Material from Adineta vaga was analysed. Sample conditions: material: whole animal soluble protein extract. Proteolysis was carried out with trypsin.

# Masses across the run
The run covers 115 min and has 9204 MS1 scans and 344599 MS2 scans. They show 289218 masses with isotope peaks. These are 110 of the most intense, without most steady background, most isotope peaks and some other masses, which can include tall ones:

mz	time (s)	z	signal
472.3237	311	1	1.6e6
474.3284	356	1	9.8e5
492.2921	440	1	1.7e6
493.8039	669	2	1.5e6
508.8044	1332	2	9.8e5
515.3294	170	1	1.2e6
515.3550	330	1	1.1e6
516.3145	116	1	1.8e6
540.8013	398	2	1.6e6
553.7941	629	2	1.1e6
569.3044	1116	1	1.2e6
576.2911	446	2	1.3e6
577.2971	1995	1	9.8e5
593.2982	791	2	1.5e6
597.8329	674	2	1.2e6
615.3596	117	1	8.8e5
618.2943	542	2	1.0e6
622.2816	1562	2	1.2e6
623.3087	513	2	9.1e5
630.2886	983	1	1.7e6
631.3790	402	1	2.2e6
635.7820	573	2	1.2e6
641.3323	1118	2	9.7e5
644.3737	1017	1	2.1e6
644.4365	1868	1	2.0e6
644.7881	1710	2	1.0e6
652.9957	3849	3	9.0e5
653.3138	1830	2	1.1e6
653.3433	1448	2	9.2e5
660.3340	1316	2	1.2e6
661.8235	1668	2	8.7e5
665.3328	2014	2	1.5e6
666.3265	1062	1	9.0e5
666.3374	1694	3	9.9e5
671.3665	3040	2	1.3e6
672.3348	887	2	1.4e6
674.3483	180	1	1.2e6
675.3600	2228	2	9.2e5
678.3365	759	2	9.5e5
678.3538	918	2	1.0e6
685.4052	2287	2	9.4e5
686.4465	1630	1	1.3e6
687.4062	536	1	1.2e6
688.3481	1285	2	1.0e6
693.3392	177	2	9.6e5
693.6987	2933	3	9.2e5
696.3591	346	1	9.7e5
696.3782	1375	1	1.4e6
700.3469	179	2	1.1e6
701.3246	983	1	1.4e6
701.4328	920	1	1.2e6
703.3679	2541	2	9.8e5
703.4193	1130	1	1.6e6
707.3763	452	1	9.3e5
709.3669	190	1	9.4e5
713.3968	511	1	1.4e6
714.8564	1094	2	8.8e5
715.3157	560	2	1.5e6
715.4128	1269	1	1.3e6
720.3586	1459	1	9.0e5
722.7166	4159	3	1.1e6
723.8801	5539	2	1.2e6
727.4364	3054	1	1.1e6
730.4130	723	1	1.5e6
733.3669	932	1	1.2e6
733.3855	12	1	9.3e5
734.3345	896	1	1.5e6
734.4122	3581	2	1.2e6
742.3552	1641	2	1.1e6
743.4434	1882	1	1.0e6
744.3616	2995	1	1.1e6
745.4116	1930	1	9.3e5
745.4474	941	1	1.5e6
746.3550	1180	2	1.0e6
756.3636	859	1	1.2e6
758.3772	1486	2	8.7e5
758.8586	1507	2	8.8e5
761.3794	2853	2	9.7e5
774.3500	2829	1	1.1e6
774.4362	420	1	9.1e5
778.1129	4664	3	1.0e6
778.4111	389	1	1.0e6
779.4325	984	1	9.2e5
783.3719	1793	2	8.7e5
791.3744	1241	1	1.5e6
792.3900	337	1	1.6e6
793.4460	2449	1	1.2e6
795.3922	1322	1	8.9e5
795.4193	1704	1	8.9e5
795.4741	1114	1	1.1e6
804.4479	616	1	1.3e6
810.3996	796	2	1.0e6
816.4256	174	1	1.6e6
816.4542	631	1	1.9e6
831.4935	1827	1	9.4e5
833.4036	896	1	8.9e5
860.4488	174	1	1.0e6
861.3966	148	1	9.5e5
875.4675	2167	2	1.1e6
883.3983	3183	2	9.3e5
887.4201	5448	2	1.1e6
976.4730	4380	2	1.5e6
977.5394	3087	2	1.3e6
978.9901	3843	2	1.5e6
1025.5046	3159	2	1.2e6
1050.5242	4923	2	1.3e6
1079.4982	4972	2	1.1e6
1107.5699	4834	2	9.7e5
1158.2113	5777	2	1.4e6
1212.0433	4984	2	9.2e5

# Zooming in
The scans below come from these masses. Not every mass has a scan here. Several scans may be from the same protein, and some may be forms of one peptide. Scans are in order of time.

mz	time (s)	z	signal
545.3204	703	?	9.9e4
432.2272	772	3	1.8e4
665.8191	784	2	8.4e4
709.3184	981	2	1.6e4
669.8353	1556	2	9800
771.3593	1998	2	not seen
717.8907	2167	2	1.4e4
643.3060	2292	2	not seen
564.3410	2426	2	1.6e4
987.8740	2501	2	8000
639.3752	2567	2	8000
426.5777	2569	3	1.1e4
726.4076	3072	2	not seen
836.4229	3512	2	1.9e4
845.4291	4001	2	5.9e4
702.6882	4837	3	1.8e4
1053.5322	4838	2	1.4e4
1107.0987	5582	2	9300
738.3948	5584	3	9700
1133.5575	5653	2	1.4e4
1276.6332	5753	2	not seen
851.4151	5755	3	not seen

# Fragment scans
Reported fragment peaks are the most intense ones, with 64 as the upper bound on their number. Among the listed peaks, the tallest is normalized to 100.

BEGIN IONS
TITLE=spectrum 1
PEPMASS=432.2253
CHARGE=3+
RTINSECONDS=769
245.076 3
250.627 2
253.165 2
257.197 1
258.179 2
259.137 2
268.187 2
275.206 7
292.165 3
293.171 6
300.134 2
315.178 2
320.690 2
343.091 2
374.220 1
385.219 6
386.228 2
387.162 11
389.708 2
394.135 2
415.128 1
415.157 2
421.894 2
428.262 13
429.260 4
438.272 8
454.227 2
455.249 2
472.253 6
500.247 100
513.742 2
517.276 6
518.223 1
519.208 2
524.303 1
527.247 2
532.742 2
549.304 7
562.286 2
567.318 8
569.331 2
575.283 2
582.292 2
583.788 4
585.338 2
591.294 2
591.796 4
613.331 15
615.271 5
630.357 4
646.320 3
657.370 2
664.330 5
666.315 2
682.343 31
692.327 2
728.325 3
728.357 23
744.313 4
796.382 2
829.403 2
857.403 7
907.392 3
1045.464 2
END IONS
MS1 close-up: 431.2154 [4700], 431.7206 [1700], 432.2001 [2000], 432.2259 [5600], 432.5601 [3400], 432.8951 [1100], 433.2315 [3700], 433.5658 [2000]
Annotation: 275.206 [y2], 438.272 [y3], 567.318 [y4], 682.343 [y5], 591.294 [y9(2+)], 385.219 [b3], 500.247 [b4], 250.627 [b4(2+)], 613.331 [b5], 728.357 [b6], 857.403 [b7], 257.197 [y2-18], 258.179 [y2-17], 549.304 [y4-18], 664.330 [y5-18], 389.708 [y6-17(2+)], 582.292 [y9-18(2+)], 253.165 [b2-17], 472.253 [a4], 585.338 [a5], 829.403 [a7], 245.076 [internal DE], 292.165 [internal YK], 387.162 [internal RDD]
ID: IRDDIDEYKK
P(correct): 99%
Not ruled out: none in contention
From: PH domain-containing protein (EDS130_LOCUS6377, A0A813UNU1, Adineta ricciae)

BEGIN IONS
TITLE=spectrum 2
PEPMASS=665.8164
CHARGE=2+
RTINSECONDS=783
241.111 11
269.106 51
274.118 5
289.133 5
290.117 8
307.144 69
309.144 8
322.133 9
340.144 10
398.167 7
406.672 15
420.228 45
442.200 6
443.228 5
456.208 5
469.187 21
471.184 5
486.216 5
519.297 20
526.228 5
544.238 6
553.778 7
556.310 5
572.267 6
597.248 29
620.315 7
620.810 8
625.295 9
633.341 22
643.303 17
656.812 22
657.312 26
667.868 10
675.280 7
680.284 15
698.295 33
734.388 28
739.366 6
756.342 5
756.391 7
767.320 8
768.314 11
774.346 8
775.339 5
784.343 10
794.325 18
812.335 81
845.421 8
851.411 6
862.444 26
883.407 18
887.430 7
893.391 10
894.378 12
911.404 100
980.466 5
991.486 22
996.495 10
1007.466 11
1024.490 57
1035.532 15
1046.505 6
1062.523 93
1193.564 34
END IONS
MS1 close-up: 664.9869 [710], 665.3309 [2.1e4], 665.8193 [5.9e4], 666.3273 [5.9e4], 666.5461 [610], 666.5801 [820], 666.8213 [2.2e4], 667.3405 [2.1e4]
Annotation: 307.144 [y2], 420.228 [y3], 519.297 [y4], 633.341 [y5], 734.388 [y6], 862.444 [y7], 991.486 [y8], 1062.523 [y9], 1193.564 [y10], 269.106 [b2], 340.144 [b3], 469.187 [b4], 597.248 [b5], 698.295 [b6], 812.335 [b7], 406.672 [b7(2+)], 911.404 [b8], 456.208 [b8(2+)], 1024.490 [b9], 289.133 [y2-18], 290.117 [y2-17], 845.421 [y7-17], 322.133 [b3-18], 680.284 [b6-18], 794.325 [b7-18], 893.391 [b8-18], 894.378 [b8-17], 1007.466 [b9-17], 241.111 [a2], 784.343 [a7], 883.407 [a8], 996.495 [a9], 656.812 [p-18(2+)], 443.228 [internal QTNV], 657.312 [p-18(2+) M+1]
ID: HMAEQTNVIC[+57.0215]K
P(correct): 99%
Not ruled out: none in contention
From: Amidohydrolase-related domain-containing protein (BJG266_LOCUS7068, A0A813V2N1, Adineta steineri)

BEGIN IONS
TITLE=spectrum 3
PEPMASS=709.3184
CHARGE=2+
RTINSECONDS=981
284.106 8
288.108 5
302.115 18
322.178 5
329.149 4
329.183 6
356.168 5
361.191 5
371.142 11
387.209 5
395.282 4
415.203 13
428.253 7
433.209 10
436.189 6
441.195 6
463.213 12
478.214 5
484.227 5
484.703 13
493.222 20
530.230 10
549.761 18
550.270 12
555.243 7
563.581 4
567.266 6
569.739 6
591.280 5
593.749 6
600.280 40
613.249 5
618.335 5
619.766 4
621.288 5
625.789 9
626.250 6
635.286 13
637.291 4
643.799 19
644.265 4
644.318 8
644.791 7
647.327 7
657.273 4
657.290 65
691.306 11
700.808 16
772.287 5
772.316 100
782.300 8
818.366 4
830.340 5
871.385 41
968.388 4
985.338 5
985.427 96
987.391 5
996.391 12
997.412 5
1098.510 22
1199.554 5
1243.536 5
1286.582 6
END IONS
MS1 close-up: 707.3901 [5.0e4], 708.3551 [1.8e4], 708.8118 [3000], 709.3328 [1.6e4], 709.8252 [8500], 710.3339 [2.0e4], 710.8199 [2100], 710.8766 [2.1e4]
Annotation: 463.213 [y3], 657.290 [y5], 772.316 [y6], 871.385 [y7], 436.189 [y7(2+)], 985.427 [y8], 493.222 [y8(2+)], 1098.510 [y9], 549.761 [y9(2+)], 1199.554 [y10], 600.280 [y10(2+)], 1286.582 [y11], 643.799 [y11(2+)], 433.209 [b4], 818.366 [b8], 478.214 [b9(2+)], 1243.536 [b11], 968.388 [y8-17], 484.703 [y8-17(2+)], 591.280 [y10-18(2+)], 635.286 [y11-17(2+)], 302.115 [b3-18], 415.203 [b4-18], 530.230 [b5-17], 613.249 [b11-18(2+)], 700.808 [p-17(2+)], 329.183 [internal TIN], 428.253 [internal TINV]
ID: MSTINVDGHQC[+57.0215]R
P(correct): 99%
Not ruled out: none in contention
From: Uncharacterized protein (OKA104_LOCUS23639, A0A819H298, Adineta steineri)

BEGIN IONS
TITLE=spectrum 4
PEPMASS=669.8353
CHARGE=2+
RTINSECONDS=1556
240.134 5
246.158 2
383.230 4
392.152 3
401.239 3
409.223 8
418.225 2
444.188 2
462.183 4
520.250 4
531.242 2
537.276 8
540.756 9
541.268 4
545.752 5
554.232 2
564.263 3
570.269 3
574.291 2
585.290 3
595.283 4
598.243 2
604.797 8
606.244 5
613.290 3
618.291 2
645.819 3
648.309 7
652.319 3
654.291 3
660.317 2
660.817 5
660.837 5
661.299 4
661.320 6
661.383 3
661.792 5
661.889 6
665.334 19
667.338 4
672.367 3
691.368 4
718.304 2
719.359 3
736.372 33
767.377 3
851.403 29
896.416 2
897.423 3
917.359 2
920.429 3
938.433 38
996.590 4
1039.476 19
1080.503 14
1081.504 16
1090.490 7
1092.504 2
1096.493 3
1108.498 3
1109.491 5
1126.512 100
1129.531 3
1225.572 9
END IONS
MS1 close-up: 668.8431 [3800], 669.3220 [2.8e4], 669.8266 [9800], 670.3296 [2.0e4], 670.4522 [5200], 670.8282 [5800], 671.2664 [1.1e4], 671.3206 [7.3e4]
Annotation: 246.158 [y2], 409.223 [y3], 537.276 [y4], 665.334 [y5], 736.372 [y6], 851.403 [y7], 938.433 [y8], 1039.476 [y9], 520.250 [y9(2+)], 1126.512 [y10], 1225.572 [y11], 613.290 [y11(2+)], 401.239 [b4], 648.309 [y5-17], 719.359 [y6-17], 920.429 [y8-18], 1108.498 [y10-18], 1109.491 [y10-17], 383.230 [b4-18], 585.290 [b6-18], 660.837 [p-18(2+)], 661.320 [p-17(2+)]
ID: IVSTSDAQQYAR
P(correct): 99%
Not ruled out: none in contention
From: Uncharacterized protein (OKA104_LOCUS23639, A0A819H298, Adineta steineri)

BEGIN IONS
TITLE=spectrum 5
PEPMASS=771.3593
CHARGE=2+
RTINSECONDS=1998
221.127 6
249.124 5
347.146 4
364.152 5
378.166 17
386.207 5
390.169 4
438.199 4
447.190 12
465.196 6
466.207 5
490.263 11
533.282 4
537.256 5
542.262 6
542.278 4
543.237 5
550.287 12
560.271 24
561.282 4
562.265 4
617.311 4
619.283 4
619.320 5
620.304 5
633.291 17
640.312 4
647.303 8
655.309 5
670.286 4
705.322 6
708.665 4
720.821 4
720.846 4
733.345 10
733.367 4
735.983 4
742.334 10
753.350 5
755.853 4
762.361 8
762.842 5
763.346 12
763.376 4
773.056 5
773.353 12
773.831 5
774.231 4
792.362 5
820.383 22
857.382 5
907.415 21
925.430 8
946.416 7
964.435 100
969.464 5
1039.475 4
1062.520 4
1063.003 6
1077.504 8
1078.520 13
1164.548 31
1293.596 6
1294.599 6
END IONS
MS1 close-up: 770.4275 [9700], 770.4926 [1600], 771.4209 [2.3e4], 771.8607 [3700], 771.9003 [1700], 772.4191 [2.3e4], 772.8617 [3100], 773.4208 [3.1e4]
Annotation: 490.263 [y4], 733.345 [y6], 820.383 [y7], 907.415 [y8], 964.435 [y9], 1164.548 [y11], 1293.596 [y12], 647.303 [y12(2+)], 249.124 [b2], 378.166 [b3], 465.196 [b4], 386.207 [y3-17], 946.416 [y9-18], 447.190 [b4-18], 560.271 [b5-18], 221.127 [a2], 762.361 [p-18(2+)], 762.842 [p-17(2+)], 364.152 [internal FES], 1294.599 [y12 M+1]
ID: TFESLGSSNESVER
P(correct): 99%
Not ruled out: none in contention
From: PH domain-containing protein (EDS130_LOCUS6377, A0A813UNU1, Adineta ricciae)

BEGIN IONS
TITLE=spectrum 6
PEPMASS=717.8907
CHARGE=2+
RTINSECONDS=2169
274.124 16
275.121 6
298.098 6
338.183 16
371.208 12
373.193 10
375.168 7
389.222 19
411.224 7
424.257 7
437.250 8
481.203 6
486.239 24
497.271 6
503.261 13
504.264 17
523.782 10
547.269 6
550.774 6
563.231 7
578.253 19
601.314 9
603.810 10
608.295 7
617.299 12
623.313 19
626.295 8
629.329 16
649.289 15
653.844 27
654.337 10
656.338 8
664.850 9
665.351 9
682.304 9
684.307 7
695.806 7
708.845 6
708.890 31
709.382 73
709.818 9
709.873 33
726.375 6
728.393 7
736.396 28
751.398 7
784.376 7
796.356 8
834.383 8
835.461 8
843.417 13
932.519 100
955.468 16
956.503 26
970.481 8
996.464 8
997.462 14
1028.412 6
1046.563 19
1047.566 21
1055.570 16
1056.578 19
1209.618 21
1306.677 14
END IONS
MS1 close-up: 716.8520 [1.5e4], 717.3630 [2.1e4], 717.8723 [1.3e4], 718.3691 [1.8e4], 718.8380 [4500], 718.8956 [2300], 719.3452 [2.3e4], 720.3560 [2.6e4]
Annotation: 338.183 [y2], 437.250 [y3], 623.313 [y5], 736.396 [y6], 835.461 [y7], 932.519 [y8], 1046.563 [y9], 523.782 [y9(2+)], 1209.618 [y10], 1306.677 [y11], 653.844 [y11(2+)], 389.222 [b3], 503.261 [b4], 371.208 [b3-18], 486.239 [b4-17], 708.890 [p-18(2+)], 709.382 [p-17(2+)], 375.168 [internal PYN], 424.257 [internal NPVI], 1047.566 [y9 M+1]
ID: KPYNPVIGEVYR
P(correct): 90%
Not ruled out: KPYNPVLGEVYR, probability 10%
From: PH domain-containing protein (EDS130_LOCUS6377, A0A813UNU1, Adineta ricciae)

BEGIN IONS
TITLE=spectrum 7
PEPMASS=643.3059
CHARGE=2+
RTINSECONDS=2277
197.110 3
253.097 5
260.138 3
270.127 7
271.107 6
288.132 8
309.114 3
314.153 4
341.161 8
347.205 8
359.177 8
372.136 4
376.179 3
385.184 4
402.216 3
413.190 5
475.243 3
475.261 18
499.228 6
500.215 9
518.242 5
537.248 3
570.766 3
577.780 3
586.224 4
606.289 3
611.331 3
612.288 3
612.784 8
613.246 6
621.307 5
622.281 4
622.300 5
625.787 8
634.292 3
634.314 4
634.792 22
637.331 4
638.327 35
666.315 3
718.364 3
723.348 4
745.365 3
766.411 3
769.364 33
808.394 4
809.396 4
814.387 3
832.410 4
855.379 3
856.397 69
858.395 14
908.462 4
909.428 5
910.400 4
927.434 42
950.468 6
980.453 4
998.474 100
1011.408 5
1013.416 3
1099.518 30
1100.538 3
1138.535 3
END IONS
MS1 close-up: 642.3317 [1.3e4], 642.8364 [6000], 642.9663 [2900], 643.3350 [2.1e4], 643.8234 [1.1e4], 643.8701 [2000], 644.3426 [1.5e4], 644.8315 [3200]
Annotation: 347.205 [y3], 475.261 [y4], 638.327 [y5], 769.364 [y6], 385.184 [y6(2+)], 856.397 [y7], 927.434 [y8], 998.474 [y9], 1099.518 [y10], 288.132 [b2], 359.177 [b3], 621.307 [y5-17], 376.179 [y6-18(2+)], 909.428 [y8-18], 910.400 [y8-17], 980.453 [y9-18], 270.127 [b2-18], 341.161 [b3-18], 499.228 [b5-18], 260.138 [a2], 634.292 [p-18(2+)], 634.792 [p-17(2+)]
ID: WTAASMYQATR
P(correct): 99%
Not ruled out: none in contention
From: PH domain-containing protein (EDS130_LOCUS6377, A0A813UNU1, Adineta ricciae)

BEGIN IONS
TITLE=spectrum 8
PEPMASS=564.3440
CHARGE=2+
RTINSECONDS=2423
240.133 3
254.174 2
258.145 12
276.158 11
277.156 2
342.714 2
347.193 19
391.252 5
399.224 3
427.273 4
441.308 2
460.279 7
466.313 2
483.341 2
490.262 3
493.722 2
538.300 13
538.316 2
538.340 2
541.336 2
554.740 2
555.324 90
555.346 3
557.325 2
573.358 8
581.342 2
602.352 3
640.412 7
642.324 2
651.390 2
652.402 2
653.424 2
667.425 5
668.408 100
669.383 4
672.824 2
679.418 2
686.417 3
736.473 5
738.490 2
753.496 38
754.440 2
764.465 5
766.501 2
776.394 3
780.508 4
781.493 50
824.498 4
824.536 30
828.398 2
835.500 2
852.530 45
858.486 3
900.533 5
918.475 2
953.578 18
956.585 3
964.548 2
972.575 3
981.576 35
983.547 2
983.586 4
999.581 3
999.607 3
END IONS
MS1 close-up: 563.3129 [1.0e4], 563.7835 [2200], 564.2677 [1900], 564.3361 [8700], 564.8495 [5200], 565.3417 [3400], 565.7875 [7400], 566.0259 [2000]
Annotation: 276.158 [y2], 347.193 [y3], 460.279 [y4], 573.358 [y5], 858.486 [y8], 555.324 [b5], 668.408 [b6], 781.493 [b7], 391.252 [b7(2+)], 852.530 [b8], 981.576 [b9], 258.145 [y2-18], 953.578 [y9-18], 538.300 [b5-17], 651.390 [b6-17], 764.465 [b7-17], 835.500 [b8-17], 964.548 [b9-17], 640.412 [a6], 753.496 [a7], 824.536 [a8], 555.346 [p-18(2+)], 399.224 [internal LLGD]
ID: RLLGDIIAEK
P(correct): 99%
Not ruled out: none in contention
From: PH domain-containing protein (EDS130_LOCUS6377, A0A813UNU1, Adineta ricciae)

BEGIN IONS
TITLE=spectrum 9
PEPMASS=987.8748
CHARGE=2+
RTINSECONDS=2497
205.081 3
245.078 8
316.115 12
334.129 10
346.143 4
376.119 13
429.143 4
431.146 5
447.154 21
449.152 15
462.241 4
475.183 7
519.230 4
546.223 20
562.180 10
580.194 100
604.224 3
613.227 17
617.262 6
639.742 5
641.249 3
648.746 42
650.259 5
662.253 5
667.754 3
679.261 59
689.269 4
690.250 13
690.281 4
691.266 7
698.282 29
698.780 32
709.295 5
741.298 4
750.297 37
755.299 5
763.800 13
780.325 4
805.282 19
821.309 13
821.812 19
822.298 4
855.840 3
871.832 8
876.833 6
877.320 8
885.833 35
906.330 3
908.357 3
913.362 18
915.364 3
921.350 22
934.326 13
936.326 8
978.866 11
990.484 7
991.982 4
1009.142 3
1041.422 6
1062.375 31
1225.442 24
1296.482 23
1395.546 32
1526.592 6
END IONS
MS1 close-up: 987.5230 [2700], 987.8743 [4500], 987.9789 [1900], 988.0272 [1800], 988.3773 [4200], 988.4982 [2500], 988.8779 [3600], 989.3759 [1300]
Annotation: 205.081 [y2], 334.129 [y3], 449.152 [y4], 580.194 [y5], 679.261 [y6], 750.297 [y7], 913.362 [y8], 1041.422 [y9], 690.250 [b5], 805.282 [b6], 934.326 [b7], 1062.375 [b8], 1225.442 [b9], 613.227 [b9(2+)], 1296.482 [b10], 648.746 [b10(2+)], 1395.546 [b11], 698.282 [b11(2+)], 1526.592 [b12], 763.800 [b12(2+)], 821.309 [b13(2+)], 885.833 [b14(2+)], 921.350 [b15(2+)], 316.115 [y3-18], 431.146 [y4-18], 562.180 [y5-18], 604.224 [b9-18(2+)], 639.742 [b10-18(2+)], 689.269 [b11-18(2+)], 876.833 [b14-18(2+)], 877.320 [b14-17(2+)], 662.253 [a5], 906.330 [a7], 978.866 [p-18(2+)], 245.078 [internal DE], 346.143 [internal VMD], 376.119 [internal MDE], 447.154 [internal MDEA], 475.183 [internal VMDE], 698.780 [b11(2+) M+1], 821.812 [b13(2+) M+1]
ID: C[+57.0215]RDEEDEQYAVMDEAD
P(correct): 99%
Not ruled out: none in contention
From: a variant or close relative of PH domain-containing protein (EDS130_LOCUS6377, A0A813UNU1, Adineta ricciae)

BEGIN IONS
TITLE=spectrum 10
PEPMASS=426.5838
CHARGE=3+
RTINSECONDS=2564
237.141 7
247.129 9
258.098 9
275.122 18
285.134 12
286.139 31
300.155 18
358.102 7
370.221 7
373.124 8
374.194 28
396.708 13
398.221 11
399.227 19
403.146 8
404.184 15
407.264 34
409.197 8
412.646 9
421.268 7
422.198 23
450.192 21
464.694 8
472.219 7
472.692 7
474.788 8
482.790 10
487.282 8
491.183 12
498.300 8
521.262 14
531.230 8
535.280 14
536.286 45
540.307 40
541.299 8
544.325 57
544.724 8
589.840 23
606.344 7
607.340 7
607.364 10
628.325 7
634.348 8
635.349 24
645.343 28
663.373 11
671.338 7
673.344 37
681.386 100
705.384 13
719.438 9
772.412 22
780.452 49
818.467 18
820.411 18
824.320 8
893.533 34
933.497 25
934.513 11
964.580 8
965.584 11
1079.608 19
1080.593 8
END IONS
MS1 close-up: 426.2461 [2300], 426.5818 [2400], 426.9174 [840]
Annotation: 407.264 [y3], 544.325 [y4], 681.386 [y5], 780.452 [y6], 893.533 [y7], 964.580 [y8], 482.790 [y8(2+)], 1079.608 [y9], 540.307 [y9(2+)], 589.840 [y10(2+)], 498.300 [b5], 286.139 [internal VDA], 300.155 [internal DAL], 374.194 [internal VHH], 398.221 [internal HFI], 399.227 [internal VDAL], 422.198 [internal HHF], 487.282 [internal LVHH], 521.262 [internal VHHF], 535.280 [internal HHFI]
ID: VVDALVHHFIK
P(correct): 99%
Not ruled out: none in contention
From: PH domain-containing protein (EDS130_LOCUS6377, A0A813UNU1, Adineta ricciae)

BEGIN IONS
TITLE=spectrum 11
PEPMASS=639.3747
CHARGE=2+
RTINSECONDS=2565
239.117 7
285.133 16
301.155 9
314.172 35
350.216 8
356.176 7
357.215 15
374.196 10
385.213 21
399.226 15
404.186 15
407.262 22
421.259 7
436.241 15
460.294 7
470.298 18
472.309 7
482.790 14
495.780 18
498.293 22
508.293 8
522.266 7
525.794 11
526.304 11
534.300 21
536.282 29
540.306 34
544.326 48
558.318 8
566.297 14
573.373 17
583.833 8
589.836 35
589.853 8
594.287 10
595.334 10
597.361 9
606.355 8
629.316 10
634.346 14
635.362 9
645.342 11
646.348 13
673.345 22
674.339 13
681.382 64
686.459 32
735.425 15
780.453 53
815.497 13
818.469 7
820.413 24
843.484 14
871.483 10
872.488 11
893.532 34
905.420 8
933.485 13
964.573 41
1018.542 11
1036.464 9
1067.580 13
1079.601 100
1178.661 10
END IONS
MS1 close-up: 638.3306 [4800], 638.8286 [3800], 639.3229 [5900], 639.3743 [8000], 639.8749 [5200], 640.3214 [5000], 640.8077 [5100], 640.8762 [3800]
Same neutral mass as scan 10, in a different charge state and at about the same time. The peaks in common include scan 10's y5, y6, y7, y8, y8(2+), y9, y9(2+) and y10(2+).
Annotation: 407.262 [y3], 544.326 [y4], 681.382 [y5], 780.453 [y6], 893.532 [y7], 964.573 [y8], 482.790 [y8(2+)], 1079.601 [y9], 540.306 [y9(2+)], 1178.661 [y10], 589.836 [y10(2+)], 314.172 [b3], 385.213 [b4], 498.293 [b5], 597.361 [b6], 871.483 [b8], 436.241 [b8(2+)], 1018.542 [b9], 357.215 [a4], 470.298 [a5], 843.484 [a8], 285.133 [internal HF], 350.216 [internal LVH], 374.196 [internal VHH], 399.226 [internal VDAL], 421.259 [internal ALVH], 872.488 [b8 M+1]
ID: VVDALVHHFIK
P(correct): 99%
Not ruled out: none in contention
From: PH domain-containing protein (EDS130_LOCUS6377, A0A813UNU1, Adineta ricciae)

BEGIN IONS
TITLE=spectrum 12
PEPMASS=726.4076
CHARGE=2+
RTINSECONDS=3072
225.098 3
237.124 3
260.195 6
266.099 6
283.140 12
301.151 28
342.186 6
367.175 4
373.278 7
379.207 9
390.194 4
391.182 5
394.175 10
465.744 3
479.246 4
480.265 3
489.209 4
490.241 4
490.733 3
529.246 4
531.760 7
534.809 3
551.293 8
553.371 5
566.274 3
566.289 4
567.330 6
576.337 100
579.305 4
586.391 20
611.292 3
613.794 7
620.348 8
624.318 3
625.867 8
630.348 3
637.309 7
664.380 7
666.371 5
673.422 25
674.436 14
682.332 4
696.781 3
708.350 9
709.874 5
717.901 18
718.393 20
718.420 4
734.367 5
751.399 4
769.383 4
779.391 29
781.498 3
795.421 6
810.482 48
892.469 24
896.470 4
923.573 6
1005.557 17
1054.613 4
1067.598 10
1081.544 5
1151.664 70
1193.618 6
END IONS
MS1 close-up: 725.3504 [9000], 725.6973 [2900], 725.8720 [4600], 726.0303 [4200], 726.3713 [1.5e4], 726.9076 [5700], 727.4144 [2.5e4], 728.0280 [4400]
Annotation: 260.195 [y2], 373.278 [y3], 586.391 [y6], 673.422 [y7], 810.482 [y8], 923.573 [y9], 1054.613 [y10], 1151.664 [y11], 576.337 [y11(2+)], 625.867 [y12(2+)], 301.151 [b3], 529.246 [b5], 779.391 [b7], 390.194 [b7(2+)], 567.330 [y11-18(2+)], 283.140 [b3-18], 624.318 [b6-18], 531.760 [b11-17(2+)], 717.901 [p-17(2+)], 225.098 [internal HS], 342.186 [internal PML], 367.175 [internal HSAA], 479.246 [internal PMLH], 566.274 [internal PMLHS], 637.309 [internal PMLHSA]
ID: NSVPMLHSAAALLK
P(correct): 99%
Not ruled out: none in contention
From: PH domain-containing protein (EDS130_LOCUS6377, A0A813UNU1, Adineta ricciae)

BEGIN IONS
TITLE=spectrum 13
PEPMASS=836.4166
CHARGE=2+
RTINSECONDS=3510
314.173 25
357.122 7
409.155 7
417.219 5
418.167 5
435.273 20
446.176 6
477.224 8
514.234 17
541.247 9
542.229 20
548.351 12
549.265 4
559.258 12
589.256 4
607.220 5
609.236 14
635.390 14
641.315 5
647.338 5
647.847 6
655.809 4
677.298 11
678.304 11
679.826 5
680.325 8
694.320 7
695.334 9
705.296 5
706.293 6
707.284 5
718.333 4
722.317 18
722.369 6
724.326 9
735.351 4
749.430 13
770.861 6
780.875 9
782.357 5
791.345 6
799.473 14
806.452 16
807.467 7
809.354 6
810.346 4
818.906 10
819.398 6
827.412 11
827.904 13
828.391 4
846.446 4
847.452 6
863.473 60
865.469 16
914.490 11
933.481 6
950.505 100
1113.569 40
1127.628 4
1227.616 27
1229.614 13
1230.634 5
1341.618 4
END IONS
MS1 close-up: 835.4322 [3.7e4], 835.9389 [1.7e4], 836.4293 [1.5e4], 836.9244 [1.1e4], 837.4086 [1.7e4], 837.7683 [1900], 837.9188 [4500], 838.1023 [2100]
Annotation: 435.273 [y3], 548.351 [y4], 635.390 [y5], 749.430 [y6], 806.452 [y7], 863.473 [y8], 950.505 [y9], 1113.569 [y10], 1227.616 [y11], 679.826 [y12(2+)], 314.173 [b3], 559.258 [b5], 722.317 [b6], 809.354 [b7], 846.446 [y8-17], 933.481 [y9-17], 1341.618 [y12-17], 735.351 [y13-18(2+)], 770.861 [y14-18(2+)], 541.247 [b5-18], 542.229 [b5-17], 705.296 [b6-17], 791.345 [b7-18], 694.320 [a6], 827.412 [p-18(2+)], 827.904 [p-17(2+)], 409.155 [internal MNY]
ID: IAEMNYSGGNSIFIR
P(correct): 99%
Not ruled out: none in contention
From: PH domain-containing protein (EDS130_LOCUS6377, A0A813UNU1, Adineta ricciae)

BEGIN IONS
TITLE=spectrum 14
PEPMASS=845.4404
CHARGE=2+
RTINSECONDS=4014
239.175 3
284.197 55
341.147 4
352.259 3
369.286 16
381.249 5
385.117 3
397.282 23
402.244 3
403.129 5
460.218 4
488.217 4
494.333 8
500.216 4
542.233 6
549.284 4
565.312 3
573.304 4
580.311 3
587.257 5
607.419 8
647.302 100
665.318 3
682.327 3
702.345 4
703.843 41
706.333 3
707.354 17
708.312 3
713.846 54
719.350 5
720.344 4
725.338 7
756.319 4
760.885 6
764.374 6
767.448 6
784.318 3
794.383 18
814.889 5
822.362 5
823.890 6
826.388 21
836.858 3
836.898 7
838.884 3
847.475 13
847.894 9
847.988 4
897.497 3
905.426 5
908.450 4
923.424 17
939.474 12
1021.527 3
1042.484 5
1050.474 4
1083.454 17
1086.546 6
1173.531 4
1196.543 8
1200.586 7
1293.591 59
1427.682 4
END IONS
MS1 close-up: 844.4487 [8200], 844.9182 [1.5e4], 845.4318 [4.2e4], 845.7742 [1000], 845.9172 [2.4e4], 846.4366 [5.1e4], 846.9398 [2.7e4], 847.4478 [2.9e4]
Annotation: 549.284 [y4], 707.354 [y6], 794.383 [y7], 923.424 [y8], 1083.454 [y9], 542.233 [y9(2+)], 1196.543 [y10], 1293.591 [y11], 647.302 [y11(2+)], 703.843 [y12(2+)], 284.197 [b3], 397.282 [b4], 494.333 [b5], 607.419 [b6], 767.448 [b7], 905.426 [y8-18], 369.286 [a4], 500.216 [internal PLC[+57.0215]E]
ID: GIILPLC[+57.0215]ESGTC[+57.0215]TLR
P(correct): 99%
Not ruled out: none in contention
From: PH domain-containing protein (EDS130_LOCUS6377, A0A813UNU1, Adineta ricciae)

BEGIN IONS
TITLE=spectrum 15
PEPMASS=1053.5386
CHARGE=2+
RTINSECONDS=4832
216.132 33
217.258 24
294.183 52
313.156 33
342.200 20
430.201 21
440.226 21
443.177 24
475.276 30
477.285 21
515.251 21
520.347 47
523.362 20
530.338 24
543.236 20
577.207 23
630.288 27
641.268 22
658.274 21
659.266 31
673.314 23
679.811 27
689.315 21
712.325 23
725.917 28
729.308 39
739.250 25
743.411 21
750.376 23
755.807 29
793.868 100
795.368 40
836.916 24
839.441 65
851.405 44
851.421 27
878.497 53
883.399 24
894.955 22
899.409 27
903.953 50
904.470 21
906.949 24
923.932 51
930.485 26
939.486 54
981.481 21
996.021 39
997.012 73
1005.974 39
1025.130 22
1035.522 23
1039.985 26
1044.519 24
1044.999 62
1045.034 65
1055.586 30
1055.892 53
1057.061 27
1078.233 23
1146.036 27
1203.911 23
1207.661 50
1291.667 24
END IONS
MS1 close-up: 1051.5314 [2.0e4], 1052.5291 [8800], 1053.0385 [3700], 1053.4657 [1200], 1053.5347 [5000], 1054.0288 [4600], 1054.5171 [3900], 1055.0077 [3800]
Annotation: 294.183 [y2], 520.347 [y4], 1207.661 [y10], 839.441 [y15(2+)], 903.953 [y16(2+)], 939.486 [y17(2+)], 996.021 [y18(2+)], 543.236 [b5], 658.274 [b6], 729.308 [b7], 899.409 [b9], 679.811 [b13(2+)], 793.868 [b15(2+)], 906.949 [b17(2+)], 894.955 [y16-18(2+)], 930.485 [y17-18(2+)], 515.251 [a5], 1044.519 [p-18(2+)], 1045.034 [p-17(2+)], 342.200 [internal LN[+0.9840]L]
ID: DIAENDAGLSKDELN[+0.9840]LIFK
P(correct): 98%
Not ruled out: none in contention
From: Amidohydrolase-related domain-containing protein (BJG266_LOCUS7068, A0A813V2N1, Adineta steineri)

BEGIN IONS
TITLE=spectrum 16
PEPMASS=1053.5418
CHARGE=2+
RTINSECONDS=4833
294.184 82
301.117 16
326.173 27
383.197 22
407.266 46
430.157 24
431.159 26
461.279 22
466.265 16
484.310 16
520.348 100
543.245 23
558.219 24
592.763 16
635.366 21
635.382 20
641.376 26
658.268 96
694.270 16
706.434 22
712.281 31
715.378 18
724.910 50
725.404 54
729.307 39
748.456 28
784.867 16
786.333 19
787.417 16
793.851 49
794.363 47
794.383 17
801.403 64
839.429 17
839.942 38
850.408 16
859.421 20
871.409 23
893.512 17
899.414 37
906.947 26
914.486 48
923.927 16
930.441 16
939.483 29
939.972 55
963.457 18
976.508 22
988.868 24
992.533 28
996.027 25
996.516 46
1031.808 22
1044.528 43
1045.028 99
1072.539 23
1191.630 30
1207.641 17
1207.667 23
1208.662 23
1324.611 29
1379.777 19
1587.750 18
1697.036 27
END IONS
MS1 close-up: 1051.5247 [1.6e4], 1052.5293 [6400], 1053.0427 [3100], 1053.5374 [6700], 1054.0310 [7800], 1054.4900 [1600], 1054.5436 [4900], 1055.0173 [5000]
Same precursor as scan 15 and at about the same time. Recurring here: that scan's b15(2+), b17(2+), y2, y4, y10, y15(2+), y17(2+) and y18(2+).
Annotation: 294.184 [y2], 407.266 [y3], 520.348 [y4], 635.382 [y5], 748.456 [y6], 992.533 [y8], 1207.667 [y10], 724.910 [y13(2+)], 839.429 [y15(2+)], 939.483 [y17(2+)], 996.027 [y18(2+)], 543.245 [b5], 658.268 [b6], 729.307 [b7], 786.333 [b8], 899.414 [b9], 793.851 [b15(2+)], 850.408 [b16(2+)], 906.947 [b17(2+)], 712.281 [b7-17], 784.867 [b15-18(2+)], 1044.528 [p-18(2+)], 1045.028 [p-17(2+)], 301.117 [internal NDA], 430.157 [internal AEND], 1208.662 [y10 M+1]
ID: DIAENDAGLSKDELN[+0.9840]LIFK
P(correct): 98%
Not ruled out: none in contention
From: Amidohydrolase-related domain-containing protein (BJG266_LOCUS7068, A0A813V2N1, Adineta steineri)

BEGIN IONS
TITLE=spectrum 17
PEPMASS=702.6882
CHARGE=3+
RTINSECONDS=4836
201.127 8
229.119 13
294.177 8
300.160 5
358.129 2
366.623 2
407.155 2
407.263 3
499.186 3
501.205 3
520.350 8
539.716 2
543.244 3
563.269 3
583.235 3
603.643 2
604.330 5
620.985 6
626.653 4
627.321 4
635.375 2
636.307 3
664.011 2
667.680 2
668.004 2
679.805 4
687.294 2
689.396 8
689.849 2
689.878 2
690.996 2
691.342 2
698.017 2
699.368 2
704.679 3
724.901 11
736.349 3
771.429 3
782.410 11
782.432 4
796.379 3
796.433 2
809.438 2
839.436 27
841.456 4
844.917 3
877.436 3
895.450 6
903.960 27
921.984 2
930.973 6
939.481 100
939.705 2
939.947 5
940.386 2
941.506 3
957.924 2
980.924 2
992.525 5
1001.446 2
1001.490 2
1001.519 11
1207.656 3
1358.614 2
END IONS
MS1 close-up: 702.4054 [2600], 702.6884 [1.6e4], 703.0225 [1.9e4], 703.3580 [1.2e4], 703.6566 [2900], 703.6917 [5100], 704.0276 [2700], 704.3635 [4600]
Same neutral mass as scan 15, in a different charge state and at about the same time. The peaks in common include that scan's b5, b13(2+), y2, y4, y10, y15(2+), y16(2+) and y17(2+).
Annotation: 294.177 [y2], 407.263 [y3], 520.350 [y4], 635.375 [y5], 992.525 [y8], 1207.656 [y10], 604.330 [y10(2+)], 689.396 [y12(2+)], 724.901 [y13(2+)], 782.410 [y14(2+)], 839.436 [y15(2+)], 903.960 [y16(2+)], 939.481 [y17(2+)], 626.653 [y17(3+)], 229.119 [b2], 300.160 [b3], 543.244 [b5], 1358.614 [b13], 679.805 [b13(2+)], 736.349 [b14(2+)], 895.450 [y16-17(2+)], 930.973 [y17-17(2+)], 201.127 [a2]
ID: DIAENDAGLSKDELN[+0.9840]LIFK
P(correct): 99%
Not ruled out: none in contention
From: Amidohydrolase-related domain-containing protein (BJG266_LOCUS7068, A0A813V2N1, Adineta steineri)

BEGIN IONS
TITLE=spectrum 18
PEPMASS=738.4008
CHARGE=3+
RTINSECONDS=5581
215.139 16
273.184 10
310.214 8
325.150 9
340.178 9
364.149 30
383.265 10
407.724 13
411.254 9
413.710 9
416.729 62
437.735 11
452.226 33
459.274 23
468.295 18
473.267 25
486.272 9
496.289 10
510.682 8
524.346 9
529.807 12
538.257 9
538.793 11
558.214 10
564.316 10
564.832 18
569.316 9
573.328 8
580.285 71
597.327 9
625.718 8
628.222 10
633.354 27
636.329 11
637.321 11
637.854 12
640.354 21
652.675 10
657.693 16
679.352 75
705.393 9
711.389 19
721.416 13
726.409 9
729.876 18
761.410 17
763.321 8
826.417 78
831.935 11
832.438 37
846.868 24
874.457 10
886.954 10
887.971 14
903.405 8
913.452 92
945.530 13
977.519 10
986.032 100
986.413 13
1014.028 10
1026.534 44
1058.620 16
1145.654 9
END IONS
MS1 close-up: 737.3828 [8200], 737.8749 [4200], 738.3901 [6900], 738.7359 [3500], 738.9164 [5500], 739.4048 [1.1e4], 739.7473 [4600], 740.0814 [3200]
Annotation: 452.226 [y3], 580.285 [y4], 679.352 [y5], 340.178 [y5(2+)], 826.417 [y6], 413.710 [y6(2+)], 913.452 [y7], 1026.534 [y8], 887.971 [y14(2+)], 986.032 [y16(2+)], 657.693 [y16(3+)], 597.327 [y10-17(2+)], 729.876 [y12-17(2+)], 977.519 [y16-17(2+)], 215.139 [a2], 310.214 [internal LPV], 496.289 [internal PVLW], 761.410 [internal PVLWHQ]
ID: ELPVLWHQALLSFVQNYR
P(correct): 90%
Not ruled out: none in contention
From: PH domain-containing protein (EDS130_LOCUS6377, A0A813UNU1, Adineta ricciae)

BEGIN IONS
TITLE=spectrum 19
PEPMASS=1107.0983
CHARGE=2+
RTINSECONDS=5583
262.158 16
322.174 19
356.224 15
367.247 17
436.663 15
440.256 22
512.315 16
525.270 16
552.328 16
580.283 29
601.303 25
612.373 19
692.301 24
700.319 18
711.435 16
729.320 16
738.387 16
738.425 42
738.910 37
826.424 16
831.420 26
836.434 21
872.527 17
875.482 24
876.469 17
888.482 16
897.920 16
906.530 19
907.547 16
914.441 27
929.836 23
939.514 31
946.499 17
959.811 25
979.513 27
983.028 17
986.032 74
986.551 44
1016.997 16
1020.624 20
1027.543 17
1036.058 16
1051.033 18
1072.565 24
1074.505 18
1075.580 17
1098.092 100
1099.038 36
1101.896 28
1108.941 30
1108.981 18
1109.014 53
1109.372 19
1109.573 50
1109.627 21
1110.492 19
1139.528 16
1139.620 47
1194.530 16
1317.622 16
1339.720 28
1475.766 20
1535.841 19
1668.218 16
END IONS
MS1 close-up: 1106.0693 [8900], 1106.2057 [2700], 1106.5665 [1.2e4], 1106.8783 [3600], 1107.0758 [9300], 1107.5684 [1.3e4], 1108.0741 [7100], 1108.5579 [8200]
Same neutral mass as scan 18, in a different charge state and at about the same time. Recurring here: scan 18's y4, y6 and y16(2+).
Annotation: 580.283 [y4], 826.424 [y6], 1139.620 [y9], 1475.766 [y12], 738.387 [y12(2+)], 831.420 [y13(2+)], 986.032 [y16(2+)], 738.425 [b6], 875.482 [b7], 322.174 [b3-18], 1098.092 [p-18(2+)]
ID: ELPVLWHQALLSFVQNYR
P(correct): 90%
Not ruled out: none in contention
From: PH domain-containing protein (EDS130_LOCUS6377, A0A813UNU1, Adineta ricciae)

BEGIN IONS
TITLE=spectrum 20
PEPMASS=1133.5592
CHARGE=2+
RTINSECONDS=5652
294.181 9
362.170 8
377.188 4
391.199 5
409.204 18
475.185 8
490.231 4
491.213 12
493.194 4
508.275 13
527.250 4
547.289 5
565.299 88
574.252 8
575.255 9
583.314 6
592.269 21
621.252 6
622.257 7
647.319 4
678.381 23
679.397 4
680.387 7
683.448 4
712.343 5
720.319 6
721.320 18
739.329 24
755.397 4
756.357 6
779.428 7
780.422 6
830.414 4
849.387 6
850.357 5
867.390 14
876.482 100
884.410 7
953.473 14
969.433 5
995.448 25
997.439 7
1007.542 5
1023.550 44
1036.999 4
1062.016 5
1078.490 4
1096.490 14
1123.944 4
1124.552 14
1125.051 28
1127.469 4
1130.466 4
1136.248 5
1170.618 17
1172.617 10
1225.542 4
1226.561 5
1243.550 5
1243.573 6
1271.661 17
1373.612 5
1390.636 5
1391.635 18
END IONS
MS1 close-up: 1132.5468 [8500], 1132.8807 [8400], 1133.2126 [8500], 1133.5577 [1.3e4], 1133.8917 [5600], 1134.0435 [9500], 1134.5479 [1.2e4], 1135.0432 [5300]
Annotation: none
ID: unidentified

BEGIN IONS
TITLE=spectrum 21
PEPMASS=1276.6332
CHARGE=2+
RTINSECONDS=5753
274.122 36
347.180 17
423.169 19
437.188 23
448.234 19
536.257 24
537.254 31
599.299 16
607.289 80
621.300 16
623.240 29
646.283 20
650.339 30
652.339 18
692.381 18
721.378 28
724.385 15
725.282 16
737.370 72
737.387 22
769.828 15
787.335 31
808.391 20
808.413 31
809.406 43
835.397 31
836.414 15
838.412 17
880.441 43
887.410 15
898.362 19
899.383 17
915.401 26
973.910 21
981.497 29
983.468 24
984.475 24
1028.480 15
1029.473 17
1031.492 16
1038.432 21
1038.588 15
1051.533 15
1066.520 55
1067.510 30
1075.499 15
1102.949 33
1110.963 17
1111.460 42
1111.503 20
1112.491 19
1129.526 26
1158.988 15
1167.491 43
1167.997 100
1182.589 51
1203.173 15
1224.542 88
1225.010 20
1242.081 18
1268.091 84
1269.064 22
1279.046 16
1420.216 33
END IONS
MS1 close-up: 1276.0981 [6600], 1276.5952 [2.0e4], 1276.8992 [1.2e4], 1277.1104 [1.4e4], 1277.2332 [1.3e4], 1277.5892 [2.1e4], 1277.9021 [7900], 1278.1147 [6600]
Annotation: 448.234 [y3], 724.385 [y5], 838.412 [y6], 1066.520 [y8], 787.335 [b7], 915.401 [b9], 1028.480 [b10], 1129.526 [b11], 623.240 [b6-17], 898.362 [b9-17], 1111.503 [b11-18], 1112.491 [b11-17], 1268.091 [p-17(2+)]
ID: GPNNEQFGAITFPLPMNYLIC[+57.0215]R
P(correct): 90%
Not ruled out: none in contention
From: PH domain-containing protein (EDS130_LOCUS6377, A0A813UNU1, Adineta ricciae)
Apparently also in the isolation window: LC[+57.0215]YVALDFEQEMATAASSSSLEK [z=2] - 274.122 [b2], 437.188 [b3], 536.257 [b4], 607.289 [b5], 650.339 [y6], 737.370 [y7], 835.397 [b7], 1051.533 [y11]

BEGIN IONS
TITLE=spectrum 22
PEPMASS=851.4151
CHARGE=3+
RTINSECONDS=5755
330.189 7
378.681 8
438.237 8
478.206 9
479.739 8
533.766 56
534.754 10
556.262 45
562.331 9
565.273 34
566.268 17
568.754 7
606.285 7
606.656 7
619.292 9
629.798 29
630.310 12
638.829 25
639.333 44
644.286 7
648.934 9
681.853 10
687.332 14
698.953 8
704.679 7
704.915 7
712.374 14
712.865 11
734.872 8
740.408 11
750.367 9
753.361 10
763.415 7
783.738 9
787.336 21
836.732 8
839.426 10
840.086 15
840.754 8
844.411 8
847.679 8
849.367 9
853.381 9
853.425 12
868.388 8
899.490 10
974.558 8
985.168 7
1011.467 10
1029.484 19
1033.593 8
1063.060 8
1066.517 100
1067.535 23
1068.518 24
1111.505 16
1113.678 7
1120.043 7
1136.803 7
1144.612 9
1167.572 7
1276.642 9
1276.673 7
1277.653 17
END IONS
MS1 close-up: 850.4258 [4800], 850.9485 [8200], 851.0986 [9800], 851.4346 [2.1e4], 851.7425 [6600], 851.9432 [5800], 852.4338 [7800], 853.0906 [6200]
Annotation: 1066.517 [y8], 533.766 [y8(2+)], 1276.642 [y10], 638.829 [y10(2+)], 712.374 [y11(2+)], 787.336 [b7], 630.310 [y10-17(2+)], 1011.467 [b10-17], 1111.505 [b11-18], 619.292 [internal PMNYL]
ID: GPNNEQFGAITFPLPMNYLIC[+57.0215]R
P(correct): 60%
Not ruled out: something unlisted, probability 40%
From: PH domain-containing protein (EDS130_LOCUS6377, A0A813UNU1, Adineta ricciae), if the peptide is right

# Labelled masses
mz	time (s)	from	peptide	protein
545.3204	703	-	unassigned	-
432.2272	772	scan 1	IRDDIDEYKK	PH domain-containing protein (A0A813UNU1)
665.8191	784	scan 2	HMAEQTNVIC[+57.0215]K	Amidohydrolase-related domain-containing protein (A0A813V2N1)
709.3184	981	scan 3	MSTINVDGHQC[+57.0215]R	Uncharacterized protein (A0A819H298)
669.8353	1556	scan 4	IVSTSDAQQYAR	Uncharacterized protein (A0A819H298)
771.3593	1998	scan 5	TFESLGSSNESVER	PH domain-containing protein (A0A813UNU1)
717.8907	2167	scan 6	KPYNPVIGEVYR	PH domain-containing protein (A0A813UNU1)
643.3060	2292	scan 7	WTAASMYQATR	PH domain-containing protein (A0A813UNU1)
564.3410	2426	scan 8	RLLGDIIAEK	PH domain-containing protein (A0A813UNU1)
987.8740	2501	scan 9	C[+57.0215]RDEEDEQYAVMDEAD	a variant or close relative of PH domain-containing protein (A0A813UNU1)
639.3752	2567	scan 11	VVDALVHHFIK	PH domain-containing protein (A0A813UNU1)
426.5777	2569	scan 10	VVDALVHHFIK	PH domain-containing protein (A0A813UNU1)
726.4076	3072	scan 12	NSVPMLHSAAALLK	PH domain-containing protein (A0A813UNU1)
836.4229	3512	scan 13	IAEMNYSGGNSIFIR	PH domain-containing protein (A0A813UNU1)
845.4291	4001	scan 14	GIILPLC[+57.0215]ESGTC[+57.0215]TLR	PH domain-containing protein (A0A813UNU1)
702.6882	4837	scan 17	DIAENDAGLSKDELN[+0.9840]LIFK	Amidohydrolase-related domain-containing protein (A0A813V2N1)
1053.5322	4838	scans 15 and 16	DIAENDAGLSKDELN[+0.9840]LIFK	Amidohydrolase-related domain-containing protein (A0A813V2N1)
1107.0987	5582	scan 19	ELPVLWHQALLSFVQNYR	PH domain-containing protein (A0A813UNU1)
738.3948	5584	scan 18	ELPVLWHQALLSFVQNYR	PH domain-containing protein (A0A813UNU1)
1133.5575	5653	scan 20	unassigned	-
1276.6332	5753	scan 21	GPNNEQFGAITFPLPMNYLIC[+57.0215]R	PH domain-containing protein (A0A813UNU1)
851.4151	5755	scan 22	GPNNEQFGAITFPLPMNYLIC[+57.0215]R (uncertain)	PH domain-containing protein (A0A813UNU1), if the peptide is right

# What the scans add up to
- Scans 1, 5, 6, 7, 8, 9, 10, 11, 12, 13, 14, 18, 19 and 21: 12 peptides of PH domain-containing protein (EDS130_LOCUS6377, A0A813UNU1, Adineta ricciae) or of its close relatives. Scan 22 may belong here too.
- Scans 2, 15, 16 and 17: 2 peptides of Amidohydrolase-related domain-containing protein (BJG266_LOCUS7068, A0A813V2N1, Adineta steineri). These scans cover residues 217-227 and 283-301 of its 310 residues.
- Scans 3 and 4: 2 peptides of Uncharacterized protein (OKA104_LOCUS23639, A0A819H298, Adineta steineri). These scans cover residues 138-149 and 266-277 of its 427 residues.